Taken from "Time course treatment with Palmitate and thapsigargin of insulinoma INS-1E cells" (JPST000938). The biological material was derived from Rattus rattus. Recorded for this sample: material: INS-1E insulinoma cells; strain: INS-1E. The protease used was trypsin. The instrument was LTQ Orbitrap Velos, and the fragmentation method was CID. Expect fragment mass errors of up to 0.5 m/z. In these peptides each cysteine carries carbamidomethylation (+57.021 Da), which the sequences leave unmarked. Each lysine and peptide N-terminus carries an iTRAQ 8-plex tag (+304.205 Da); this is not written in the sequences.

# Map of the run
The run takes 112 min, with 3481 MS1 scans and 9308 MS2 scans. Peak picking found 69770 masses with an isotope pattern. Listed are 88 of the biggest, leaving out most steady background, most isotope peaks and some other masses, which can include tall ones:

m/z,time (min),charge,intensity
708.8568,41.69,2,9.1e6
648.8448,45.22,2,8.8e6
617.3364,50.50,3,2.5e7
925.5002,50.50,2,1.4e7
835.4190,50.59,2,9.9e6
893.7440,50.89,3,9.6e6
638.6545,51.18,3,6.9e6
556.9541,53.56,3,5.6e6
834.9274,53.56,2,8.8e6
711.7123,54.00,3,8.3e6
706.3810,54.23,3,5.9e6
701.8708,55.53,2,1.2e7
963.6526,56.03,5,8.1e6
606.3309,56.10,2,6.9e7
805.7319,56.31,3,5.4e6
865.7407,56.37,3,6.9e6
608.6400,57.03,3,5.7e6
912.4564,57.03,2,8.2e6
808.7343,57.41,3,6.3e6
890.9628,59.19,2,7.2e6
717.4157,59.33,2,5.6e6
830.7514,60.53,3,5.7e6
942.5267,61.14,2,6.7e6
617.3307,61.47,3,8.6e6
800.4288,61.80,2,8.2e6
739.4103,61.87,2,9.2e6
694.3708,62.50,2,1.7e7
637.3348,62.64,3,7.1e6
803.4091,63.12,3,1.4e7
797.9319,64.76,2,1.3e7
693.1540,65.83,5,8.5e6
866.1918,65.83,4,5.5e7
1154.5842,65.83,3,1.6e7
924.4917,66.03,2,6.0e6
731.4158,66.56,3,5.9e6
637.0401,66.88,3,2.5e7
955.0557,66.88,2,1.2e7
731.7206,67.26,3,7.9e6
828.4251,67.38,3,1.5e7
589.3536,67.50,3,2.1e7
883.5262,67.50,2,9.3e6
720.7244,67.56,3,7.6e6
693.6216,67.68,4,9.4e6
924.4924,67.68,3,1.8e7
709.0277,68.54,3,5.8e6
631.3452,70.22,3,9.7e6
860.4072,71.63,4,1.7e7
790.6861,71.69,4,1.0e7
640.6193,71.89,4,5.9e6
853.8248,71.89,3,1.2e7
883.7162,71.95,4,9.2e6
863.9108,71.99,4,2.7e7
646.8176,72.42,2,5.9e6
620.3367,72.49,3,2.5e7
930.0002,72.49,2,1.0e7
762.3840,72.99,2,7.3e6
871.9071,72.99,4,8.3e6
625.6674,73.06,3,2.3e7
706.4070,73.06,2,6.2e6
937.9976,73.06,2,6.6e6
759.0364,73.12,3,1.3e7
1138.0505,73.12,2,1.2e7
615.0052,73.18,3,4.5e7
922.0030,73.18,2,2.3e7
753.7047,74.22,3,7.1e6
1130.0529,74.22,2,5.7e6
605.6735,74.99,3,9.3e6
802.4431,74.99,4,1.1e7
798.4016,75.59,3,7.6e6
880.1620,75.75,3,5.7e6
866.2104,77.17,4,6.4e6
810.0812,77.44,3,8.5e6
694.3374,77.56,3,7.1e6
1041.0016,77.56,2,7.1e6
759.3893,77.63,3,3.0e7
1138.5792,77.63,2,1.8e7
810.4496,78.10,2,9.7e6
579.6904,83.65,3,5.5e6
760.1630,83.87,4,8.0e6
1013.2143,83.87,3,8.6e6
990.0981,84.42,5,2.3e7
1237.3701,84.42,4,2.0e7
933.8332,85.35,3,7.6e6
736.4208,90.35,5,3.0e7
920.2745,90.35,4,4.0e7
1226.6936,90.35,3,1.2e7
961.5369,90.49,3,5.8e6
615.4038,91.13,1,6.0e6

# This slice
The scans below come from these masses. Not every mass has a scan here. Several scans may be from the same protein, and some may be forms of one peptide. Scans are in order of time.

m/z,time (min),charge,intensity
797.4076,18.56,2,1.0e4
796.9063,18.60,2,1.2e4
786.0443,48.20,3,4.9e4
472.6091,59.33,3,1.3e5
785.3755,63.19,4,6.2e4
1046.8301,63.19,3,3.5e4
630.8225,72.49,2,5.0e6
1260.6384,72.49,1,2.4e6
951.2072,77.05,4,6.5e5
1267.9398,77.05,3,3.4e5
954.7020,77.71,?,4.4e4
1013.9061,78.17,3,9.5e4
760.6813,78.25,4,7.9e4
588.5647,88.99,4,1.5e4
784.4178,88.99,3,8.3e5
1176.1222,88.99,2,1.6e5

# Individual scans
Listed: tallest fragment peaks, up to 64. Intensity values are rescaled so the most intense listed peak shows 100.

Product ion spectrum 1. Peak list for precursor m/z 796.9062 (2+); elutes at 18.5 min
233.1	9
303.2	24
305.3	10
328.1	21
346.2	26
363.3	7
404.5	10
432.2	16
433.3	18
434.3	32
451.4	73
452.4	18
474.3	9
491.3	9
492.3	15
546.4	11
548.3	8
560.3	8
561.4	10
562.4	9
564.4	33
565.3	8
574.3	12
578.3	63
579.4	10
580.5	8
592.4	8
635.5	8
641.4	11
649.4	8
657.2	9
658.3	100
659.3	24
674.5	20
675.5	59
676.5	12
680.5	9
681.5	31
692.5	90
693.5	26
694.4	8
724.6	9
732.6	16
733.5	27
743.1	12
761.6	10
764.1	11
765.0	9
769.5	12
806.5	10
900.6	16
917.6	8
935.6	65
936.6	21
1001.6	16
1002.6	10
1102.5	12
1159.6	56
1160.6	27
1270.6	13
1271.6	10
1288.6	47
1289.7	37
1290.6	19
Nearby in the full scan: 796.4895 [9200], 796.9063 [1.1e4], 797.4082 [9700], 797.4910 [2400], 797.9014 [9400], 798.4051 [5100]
Likeliest peptide: EGTTLEPEEQR
Confidence: 99%
Lower-ranked matches: -
Peaks accounted for: 658.3: y5+ | 935.6: b6+ | 675.5: b4-H2O+ | 1159.6: y10+ | 564.4: a3+ | 434.3: b1+ | 1160.6: y10+ iso1 | 303.2: y2+ | 659.3: y5+ iso1 | 936.6: b6+ iso1 | 1001.6: y8+ | 900.6: y7+ | 432.2: y3+ | 574.3: b3-H2O+ | 1102.5: y9+ | 676.5: b4-H2O+ iso1 | 641.4: y5-NH3+ | 1002.6: y8+ iso1 | 561.4: y4+ | 806.5: b5+ | 491.3: b2+ | 592.4: b3+ | 917.6: b6-H2O+

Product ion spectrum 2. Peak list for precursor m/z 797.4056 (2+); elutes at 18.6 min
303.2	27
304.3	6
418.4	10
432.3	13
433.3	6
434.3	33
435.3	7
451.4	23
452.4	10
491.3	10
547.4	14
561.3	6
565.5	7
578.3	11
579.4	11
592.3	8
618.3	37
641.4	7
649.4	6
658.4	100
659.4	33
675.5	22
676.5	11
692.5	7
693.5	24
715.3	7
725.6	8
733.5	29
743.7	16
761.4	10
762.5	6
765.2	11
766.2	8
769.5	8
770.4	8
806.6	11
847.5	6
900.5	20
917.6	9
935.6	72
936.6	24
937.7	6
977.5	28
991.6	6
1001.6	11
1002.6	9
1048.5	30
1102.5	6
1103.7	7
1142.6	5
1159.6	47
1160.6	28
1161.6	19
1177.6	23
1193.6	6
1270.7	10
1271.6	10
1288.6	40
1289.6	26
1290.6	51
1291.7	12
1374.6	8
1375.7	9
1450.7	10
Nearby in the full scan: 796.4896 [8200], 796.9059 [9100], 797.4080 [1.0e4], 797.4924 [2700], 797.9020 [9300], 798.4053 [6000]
Likeliest peptide: EGTTLEPEEQR selected as M+1
Confidence: 99%
Lower-ranked matches: -
Peaks accounted for: 658.4: y5+ | 935.6: b6+ | 1290.6: b9+ | 1159.6: y10+ | 434.3: b1+ | 659.4: y5+ iso1 | 1160.6: y10+ iso1 | 303.2: y2+ | 693.5: b4+ | 936.6: b6+ iso1 | 675.5: b4-H2O+ | 900.5: y7+ | 1161.6: b8+ | 432.3: y3+ | 1291.7: b9+ iso1 | 1001.6: y8+ | 676.5: b4-H2O+ iso1 | 806.6: b5+ | 491.3: b2+ | 1002.6: y8+ iso1 | 769.5: y6-H2O+ | 592.3: b3+ | 435.3: b1+ iso1 | 641.4: y5-NH3+ | 561.3: y4+ | 1102.5: y9+ | 1142.6: y10-NH3+

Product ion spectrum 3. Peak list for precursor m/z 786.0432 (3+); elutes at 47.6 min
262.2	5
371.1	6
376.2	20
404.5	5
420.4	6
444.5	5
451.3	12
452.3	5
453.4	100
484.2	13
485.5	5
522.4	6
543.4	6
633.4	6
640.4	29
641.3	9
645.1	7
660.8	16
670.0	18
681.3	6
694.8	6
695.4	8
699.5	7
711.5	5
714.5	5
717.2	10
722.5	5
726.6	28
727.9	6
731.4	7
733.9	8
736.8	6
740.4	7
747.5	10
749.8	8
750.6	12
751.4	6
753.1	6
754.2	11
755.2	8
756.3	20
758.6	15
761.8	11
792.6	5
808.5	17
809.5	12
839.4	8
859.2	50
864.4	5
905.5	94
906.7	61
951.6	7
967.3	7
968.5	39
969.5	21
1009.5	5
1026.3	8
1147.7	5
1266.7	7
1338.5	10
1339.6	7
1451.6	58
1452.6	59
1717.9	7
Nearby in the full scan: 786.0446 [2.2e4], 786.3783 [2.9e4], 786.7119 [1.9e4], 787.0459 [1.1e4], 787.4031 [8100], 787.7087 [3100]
Likeliest peptide: DCCVEPGSELPPAPPPSSR
Confidence: 99%
Lower-ranked matches: -
Peaks accounted for: 453.4: y9++ | 905.5: y9+ | 906.7: y9+ iso1 | 1452.6: b10+ iso1 | 1451.6: b10+ | 859.2: b13++ | 968.5: b5+ | 640.4: y6+ | 726.6: b10++ | 969.5: b5+ iso1 | 670.0: b9++ | 808.5: y8+ | 660.8: b9-H2O++ | 750.6: y15-H2O++ | 1338.5: b9+ | 641.3: y6+ iso1 | 839.4: b4+ | 1339.6: b9+ iso1 | 740.4: b3+ | 420.4: b1+ | 543.4: y5+ | 694.8: y14++ | 711.5: y7+ | 262.2: y2+ | 1147.7: y11+

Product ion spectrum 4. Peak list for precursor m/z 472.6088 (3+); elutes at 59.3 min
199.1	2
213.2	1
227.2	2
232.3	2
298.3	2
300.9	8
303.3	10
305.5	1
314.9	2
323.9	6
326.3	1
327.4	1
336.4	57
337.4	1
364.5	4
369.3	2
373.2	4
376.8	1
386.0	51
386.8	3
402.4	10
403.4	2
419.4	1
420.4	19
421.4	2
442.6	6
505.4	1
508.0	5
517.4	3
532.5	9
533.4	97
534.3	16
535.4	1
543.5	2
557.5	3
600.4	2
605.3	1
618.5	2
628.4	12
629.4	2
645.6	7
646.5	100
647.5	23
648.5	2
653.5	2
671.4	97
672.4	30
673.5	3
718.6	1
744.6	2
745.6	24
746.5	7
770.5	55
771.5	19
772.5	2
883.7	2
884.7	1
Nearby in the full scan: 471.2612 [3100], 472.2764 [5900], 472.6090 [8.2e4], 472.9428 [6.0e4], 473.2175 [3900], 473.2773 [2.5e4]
Likeliest peptide: EVLVPQSRSP
Confidence: 90%
Lower-ranked matches: -
Peaks accounted for: 646.5: b3+ | 533.4: b2+ | 671.4: y6+ | 336.4: y6++ | 770.5: y7+ | 386.0: y7++ | 672.4: y6+ iso1 | 745.6: b4+ | 647.5: b3+ iso1 | 771.5: y7+ iso1 | 534.3: b2+ iso1 | 628.4: b3-H2O+ | 746.5: b4+ iso1 | 442.6: y8++ | 653.5: y6-H2O+ | 629.4: b3-H2O+ iso1

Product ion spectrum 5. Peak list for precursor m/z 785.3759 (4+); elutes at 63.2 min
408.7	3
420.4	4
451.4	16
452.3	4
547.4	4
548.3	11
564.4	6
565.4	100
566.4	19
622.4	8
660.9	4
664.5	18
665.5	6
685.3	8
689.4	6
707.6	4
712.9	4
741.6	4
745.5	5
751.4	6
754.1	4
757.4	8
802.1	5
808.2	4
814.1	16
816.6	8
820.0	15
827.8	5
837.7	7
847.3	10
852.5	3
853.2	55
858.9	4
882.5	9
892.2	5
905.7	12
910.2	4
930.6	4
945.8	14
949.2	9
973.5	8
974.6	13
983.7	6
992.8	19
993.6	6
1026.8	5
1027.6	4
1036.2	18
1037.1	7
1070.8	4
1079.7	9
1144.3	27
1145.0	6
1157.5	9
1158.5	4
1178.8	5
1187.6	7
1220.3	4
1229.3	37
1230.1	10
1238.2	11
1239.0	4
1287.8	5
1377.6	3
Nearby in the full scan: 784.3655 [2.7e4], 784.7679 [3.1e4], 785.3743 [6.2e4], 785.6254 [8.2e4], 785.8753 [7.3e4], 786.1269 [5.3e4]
Likeliest peptide: DSDFLCDYGFERSSSSESTVNK
Confidence: 99%
Lower-ranked matches: -
Peaks accounted for: 565.4: y2+ | 1229.3: b19-H2O++ | 1144.3: b17++ | 566.4: y2+ iso1 | 992.8: b14++ | 664.5: y3+ | 1036.2: b15++ | 451.4: y1+ | 905.7: b12++ | 548.3: y2-NH3+ | 1238.2: b19++ | 949.2: b13++ | 1079.7: b16++ | 1157.5: b7+ | 882.5: b5+ | 622.4: b3+ | 1187.6: b18++ | 751.4: b4-H2O+ | 1287.8: b20++ | 420.4: b1+ | 547.4: y2-H2O+ | 910.2: y14++ | 1158.5: b7+ iso1 | 452.3: y1+ iso1 | 1377.6: b9+ | 852.5: y5+

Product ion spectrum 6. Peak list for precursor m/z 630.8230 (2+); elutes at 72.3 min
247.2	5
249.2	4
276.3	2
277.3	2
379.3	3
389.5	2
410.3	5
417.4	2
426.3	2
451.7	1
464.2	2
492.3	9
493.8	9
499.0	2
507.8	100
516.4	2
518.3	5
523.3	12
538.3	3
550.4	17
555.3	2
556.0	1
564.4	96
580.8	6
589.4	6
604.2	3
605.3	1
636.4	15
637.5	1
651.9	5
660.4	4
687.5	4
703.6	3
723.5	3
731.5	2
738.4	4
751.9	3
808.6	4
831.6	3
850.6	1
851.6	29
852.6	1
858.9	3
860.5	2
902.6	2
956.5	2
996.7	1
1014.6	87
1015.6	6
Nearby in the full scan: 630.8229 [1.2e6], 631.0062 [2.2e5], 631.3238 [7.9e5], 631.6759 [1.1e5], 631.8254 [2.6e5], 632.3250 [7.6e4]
Likeliest peptide: W[Dioxidation]LSQYID
Confidence: 90%
Lower-ranked matches: -
Peaks accounted for: 1014.6: b5+ | 851.6: b4+ | 636.4: b2+ | 523.3: b1+ | 1015.6: b5+ iso1 | 247.2: y2+ | 410.3: y3+ | 738.4: y6+ | 723.5: b3+ | 538.3: y4+ | 852.6: b4+ iso1 | 637.5: b2+ iso1

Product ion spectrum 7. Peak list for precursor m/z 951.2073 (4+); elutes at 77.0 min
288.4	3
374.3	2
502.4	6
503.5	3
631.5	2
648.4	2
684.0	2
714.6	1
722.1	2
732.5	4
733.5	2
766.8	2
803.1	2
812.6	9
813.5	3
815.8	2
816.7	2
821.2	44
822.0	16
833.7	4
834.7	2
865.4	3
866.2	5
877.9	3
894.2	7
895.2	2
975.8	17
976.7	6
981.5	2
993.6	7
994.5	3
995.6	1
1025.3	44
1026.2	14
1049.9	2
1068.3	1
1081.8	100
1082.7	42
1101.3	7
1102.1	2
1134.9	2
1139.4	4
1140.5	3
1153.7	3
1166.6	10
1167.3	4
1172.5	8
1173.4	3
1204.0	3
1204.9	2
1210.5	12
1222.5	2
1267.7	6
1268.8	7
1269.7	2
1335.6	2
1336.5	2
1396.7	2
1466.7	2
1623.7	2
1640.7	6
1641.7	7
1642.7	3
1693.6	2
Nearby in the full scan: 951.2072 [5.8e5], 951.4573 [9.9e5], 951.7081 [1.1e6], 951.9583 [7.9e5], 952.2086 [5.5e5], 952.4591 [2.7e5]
Likeliest peptide: VADEM[Oxidation]DVNIGHEVGYVIPFENCCTTETILR
Confidence: 99%
Lower-ranked matches: -
Peaks accounted for: 1081.8: b17++ | 821.2: y13++ | 1025.3: b16++ | 975.8: b15++ | 1210.5: y20-H2O++ | 1166.6: a8+ | 894.2: b14++ | 993.6: y8+ | 502.4: y4+ | 1640.7: y13+ | 1267.7: y10+ | 732.5: y6+ | 833.7: y7+ | 865.4: b13++ | 994.5: y8+ iso1 | 1204.0: b19++ | 1153.7: y9+ | 288.4: y2+ | 834.7: y7+ iso1 | 733.5: y6+ iso1

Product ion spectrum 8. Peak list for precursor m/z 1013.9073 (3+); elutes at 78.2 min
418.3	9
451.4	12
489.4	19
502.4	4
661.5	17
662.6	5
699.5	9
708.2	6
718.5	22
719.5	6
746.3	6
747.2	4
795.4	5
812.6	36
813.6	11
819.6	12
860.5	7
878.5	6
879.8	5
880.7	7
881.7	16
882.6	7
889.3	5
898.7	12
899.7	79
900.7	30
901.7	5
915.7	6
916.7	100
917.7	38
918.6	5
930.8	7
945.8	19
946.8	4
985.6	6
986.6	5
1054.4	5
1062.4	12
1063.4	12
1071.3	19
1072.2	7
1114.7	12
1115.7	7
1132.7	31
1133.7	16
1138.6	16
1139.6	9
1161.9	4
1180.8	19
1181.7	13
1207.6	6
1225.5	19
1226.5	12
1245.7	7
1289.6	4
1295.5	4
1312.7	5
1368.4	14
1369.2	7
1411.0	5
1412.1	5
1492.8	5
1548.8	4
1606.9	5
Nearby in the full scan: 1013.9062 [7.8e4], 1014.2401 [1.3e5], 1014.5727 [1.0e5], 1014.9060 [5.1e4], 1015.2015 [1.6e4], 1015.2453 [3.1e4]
Likeliest peptide: LAPLLSPPSPDVDSTLESPTGPLK
Confidence: 99%
Lower-ranked matches: -
Peaks accounted for: 916.7: y6+ | 899.7: b6+ | 917.7: y6+ iso1 | 812.6: b5+ | 1132.7: y8+ | 900.7: b6+ iso1 | 718.5: y4+ | 1180.8: b9+ | 945.8: b16-H2O++ | 489.4: b2+ | 1071.3: y18++ | 661.5: y3+ | 1133.7: y8+ iso1 | 881.7: b6-H2O+ | 1181.7: b9+ iso1 | 1062.4: y18-H2O++ or b18++ | 1114.7: y19++ | 819.6: y5+ | 451.4: y1+ | 813.6: b5+ iso1 | 418.3: b1+ | 699.5: b4+ | 1245.7: y9+ | 930.8: y15++ | 882.6: b6-H2O+ iso1 | 985.6: y7-H2O+ | 719.5: y4+ iso1 | 1606.9: b13+ | 662.6: y3+ iso1 | 1295.5: b23++ | 1161.9: b20++ | 502.4: y7++ | 1548.8: y12+

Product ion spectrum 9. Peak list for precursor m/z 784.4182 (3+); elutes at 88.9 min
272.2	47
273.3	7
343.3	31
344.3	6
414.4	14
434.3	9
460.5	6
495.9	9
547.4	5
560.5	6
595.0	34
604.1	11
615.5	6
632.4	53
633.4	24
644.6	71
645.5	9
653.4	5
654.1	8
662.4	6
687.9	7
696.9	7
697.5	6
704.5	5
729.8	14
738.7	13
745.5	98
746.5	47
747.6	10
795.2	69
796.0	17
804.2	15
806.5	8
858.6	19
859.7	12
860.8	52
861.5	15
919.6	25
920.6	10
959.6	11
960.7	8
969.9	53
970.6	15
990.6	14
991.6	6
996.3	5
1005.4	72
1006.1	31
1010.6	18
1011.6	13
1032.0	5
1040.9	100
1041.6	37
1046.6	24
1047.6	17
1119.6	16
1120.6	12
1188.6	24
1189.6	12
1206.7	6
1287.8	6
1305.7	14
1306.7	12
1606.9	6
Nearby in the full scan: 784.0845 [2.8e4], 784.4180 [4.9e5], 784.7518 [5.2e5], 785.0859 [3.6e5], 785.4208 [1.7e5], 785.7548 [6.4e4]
Likeliest peptide: ELDSGLAESVSTLIW[Dioxidation]AAPR
Confidence: 90%
Lower-ranked matches: -
Peaks accounted for: 1040.9: b17++ | 745.5: y6+ | 1005.4: b16++ | 644.6: b10-H2O++ | 795.2: b13-H2O++ | 632.4: y5+ | 969.9: b15++ | 860.8: b14++ | 272.2: y2+ | 746.5: y6+ iso1 | 595.0: b9-H2O++ | 343.3: y3+ | 919.6: b6+ | 1188.6: b9-H2O+ | 633.4: y5+ iso1 | 1046.6: y9+ | 858.6: y7+ | 1047.6: y9+ iso1 | 1119.6: b8+ | 804.2: b13++ | 414.4: y4+ | 990.6: b7+ | 1305.7: b10+ | 738.7: b12-H2O++ | 1306.7: b10+ iso1 | 1189.6: b9-H2O+ iso1 | 1120.6: b8+ iso1 | 859.7: y7+ iso1 | 604.1: b9++ | 959.6: y8+ | 920.6: b6+ iso1 | 495.9: b7++ | 434.3: b1+ | 960.7: y8+ iso1 | 806.5: b5+ | 696.9: b11++ | 687.9: b11-H2O++ | 560.5: b8++ | 460.5: b6++ | 662.4: b3+ | 615.5: y5-NH3+ | 1206.7: b9+ | 1606.9: b13+ | 1287.8: b10-H2O+ | 991.6: b7+ iso1 | 653.4: b10++ | 547.4: b2+

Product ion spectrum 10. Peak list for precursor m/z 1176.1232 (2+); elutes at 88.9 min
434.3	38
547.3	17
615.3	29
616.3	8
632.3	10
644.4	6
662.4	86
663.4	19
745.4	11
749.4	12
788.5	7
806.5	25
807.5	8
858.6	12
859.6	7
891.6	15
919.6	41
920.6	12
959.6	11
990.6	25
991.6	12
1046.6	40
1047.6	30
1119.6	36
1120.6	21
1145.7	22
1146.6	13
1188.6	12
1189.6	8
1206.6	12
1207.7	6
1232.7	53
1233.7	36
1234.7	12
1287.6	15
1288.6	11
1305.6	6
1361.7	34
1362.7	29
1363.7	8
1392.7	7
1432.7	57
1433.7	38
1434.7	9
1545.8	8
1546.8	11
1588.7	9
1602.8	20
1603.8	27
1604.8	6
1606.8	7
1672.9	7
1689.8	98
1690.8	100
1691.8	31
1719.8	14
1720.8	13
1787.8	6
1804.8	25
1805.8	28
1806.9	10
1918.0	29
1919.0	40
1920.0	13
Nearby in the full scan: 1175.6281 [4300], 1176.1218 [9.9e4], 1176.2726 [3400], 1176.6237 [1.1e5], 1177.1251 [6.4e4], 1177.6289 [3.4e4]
Same neutral mass as scan 9, in a different charge state and at about the same time. Shared peaks include scan 9's b9+, b10+, b13+, y5+, y6+, y7+, y8+ and y9+.
Likeliest peptide: ELDSGLAESVSTLIW[Dioxidation]AAPR
Confidence: 85%
Lower-ranked matches: -
Peaks accounted for: 1690.8: y16+ iso1 | 1689.8: y16+ | 662.4: b3+ | 1432.7: y13+ | 1232.7: y11+ | 919.6: b6+ | 1919.0: y18+ iso1 | 1046.6: y9+ | 1433.7: y13+ iso1 | 434.3: b1+ | 1233.7: y11+ iso1 | 1119.6: b8+ | 1361.7: y12+ | 1047.6: y9+ iso1 | 1362.7: y12+ iso1 | 1918.0: y18+ | 615.3: y5-NH3+ | 1805.8: y17+ iso1 | 1804.8: y17+ | 990.6: b7+ | 806.5: b5+ | 1145.7: y10+ | 1120.6: b8+ iso1 | 1602.8: y15+ | 663.4: b3+ iso1 | 547.3: b2+ | 1287.6: b10-H2O+ | 891.6: a6+ | 1719.8: b14+ | 1146.6: y10+ iso1 | 1720.8: b14+ iso1 | 1188.6: b9-H2O+ | 920.6: b6+ iso1 | 991.6: b7+ iso1 | 749.4: b4+ | 858.6: y7+ | 1206.6: b9+ | 959.6: y8+ | 1288.6: b10-H2O+ iso1 | 745.4: y6+ | 632.3: y5+ | 807.5: b5+ iso1 | 1545.8: y14+ | 1189.6: b9-H2O+ iso1 | 616.3: y5-NH3+ iso1 | 788.5: b5-H2O+ | 1392.7: b11+ | 1606.8: b13+ | 859.6: y7+ iso1 | 1672.9: y16-NH3+ | 1305.6: b10+ | 1207.7: b9+ iso1 | 1787.8: y17-NH3+ | 644.4: b3-H2O+

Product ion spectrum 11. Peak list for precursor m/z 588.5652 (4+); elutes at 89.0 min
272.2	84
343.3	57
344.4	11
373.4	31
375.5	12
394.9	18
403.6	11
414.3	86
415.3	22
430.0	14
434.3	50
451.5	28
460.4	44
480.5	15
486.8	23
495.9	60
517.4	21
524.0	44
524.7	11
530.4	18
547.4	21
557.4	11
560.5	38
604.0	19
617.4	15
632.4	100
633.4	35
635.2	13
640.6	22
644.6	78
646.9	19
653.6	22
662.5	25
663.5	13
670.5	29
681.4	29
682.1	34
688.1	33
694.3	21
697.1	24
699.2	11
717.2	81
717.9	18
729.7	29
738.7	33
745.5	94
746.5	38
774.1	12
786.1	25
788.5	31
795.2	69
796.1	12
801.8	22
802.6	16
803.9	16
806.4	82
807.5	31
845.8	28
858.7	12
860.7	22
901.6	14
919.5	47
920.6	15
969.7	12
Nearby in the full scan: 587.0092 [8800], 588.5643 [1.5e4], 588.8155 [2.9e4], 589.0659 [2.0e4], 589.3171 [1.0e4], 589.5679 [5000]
The same neutral mass as scan 10, at another charge and at about the same time. Shared peaks include that scan's b1+, b2+, b3+, b5+, b6+, y5+, y6+ and y7+.
Likeliest peptide: ELDSGLAESVSTLIW[Dioxidation]AAPR
Confidence: 90%
Lower-ranked matches: -
Peaks accounted for: 632.4: y5+ | 745.5: y6+ | 414.3: y4+ | 272.2: y2+ | 806.4: b5+ | 717.2: y13++ | 795.2: b13-H2O++ | 343.3: y3+ | 434.3: b1+ | 919.5: b6+ | 524.0: y9++ | 746.5: y6+ iso1 | 633.4: y5+ iso1 | 738.7: b12-H2O++ | 688.1: b11-H2O++ | 373.4: y6++ | 807.5: b5+ iso1 | 681.4: y12++ | 845.8: y16++ | 662.5: b3+ | 697.1: b11++ | 653.6: b10++ | 415.3: y4+ iso1 | 860.7: b14++ | 547.4: b2+ | 604.0: b9++ | 803.9: b13++ | 480.5: y8++ | 920.6: b6+ iso1 | 430.0: y7++ | 663.5: b3+ iso1 | 858.7: y7+ | 969.7: b15++

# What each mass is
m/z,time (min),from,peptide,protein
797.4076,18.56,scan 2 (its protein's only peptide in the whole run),EGTTLEPEEQR selected as M+1,Taok2 (rests on one peptide)
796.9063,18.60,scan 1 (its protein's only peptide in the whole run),EGTTLEPEEQR,Taok2 (rests on one peptide)
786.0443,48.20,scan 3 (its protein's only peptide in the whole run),DCCVEPGSELPPAPPPSSR,Camk1 (rests on one peptide)
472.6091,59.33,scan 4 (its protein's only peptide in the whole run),EVLVPQSRSP,Xpnpep1 (rests on one peptide)
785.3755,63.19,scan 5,DSDFLCDYGFERSSSSESTVNK,Sorcs2
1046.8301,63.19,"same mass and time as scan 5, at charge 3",DSDFLCDYGFERSSSSESTVNK,Sorcs2
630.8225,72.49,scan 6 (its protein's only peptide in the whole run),W[Dioxidation]LSQYID,Sar1a (rests on one peptide)
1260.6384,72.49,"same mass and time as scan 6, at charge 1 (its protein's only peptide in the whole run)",W[Dioxidation]LSQYID,Sar1a (rests on one peptide)
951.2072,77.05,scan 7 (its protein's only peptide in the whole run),VADEM[Oxidation]DVNIGHEVGYVIPFENCCTTETILR,Dhx32 (rests on one peptide)
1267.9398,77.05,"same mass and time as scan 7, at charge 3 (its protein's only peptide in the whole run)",VADEM[Oxidation]DVNIGHEVGYVIPFENCCTTETILR,Dhx32 (rests on one peptide)
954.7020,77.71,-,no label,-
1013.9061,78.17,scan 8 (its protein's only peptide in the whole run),LAPLLSPPSPDVDSTLESPTGPLK,Lemd3 (rests on one peptide)
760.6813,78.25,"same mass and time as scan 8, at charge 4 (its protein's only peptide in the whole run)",LAPLLSPPSPDVDSTLESPTGPLK,Lemd3 (rests on one peptide)
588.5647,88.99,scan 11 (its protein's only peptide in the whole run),ELDSGLAESVSTLIW[Dioxidation]AAPR,Ist1 (rests on one peptide)
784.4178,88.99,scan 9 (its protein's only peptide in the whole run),ELDSGLAESVSTLIW[Dioxidation]AAPR,Ist1 (rests on one peptide)
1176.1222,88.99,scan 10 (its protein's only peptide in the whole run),ELDSGLAESVSTLIW[Dioxidation]AAPR,Ist1 (rests on one peptide)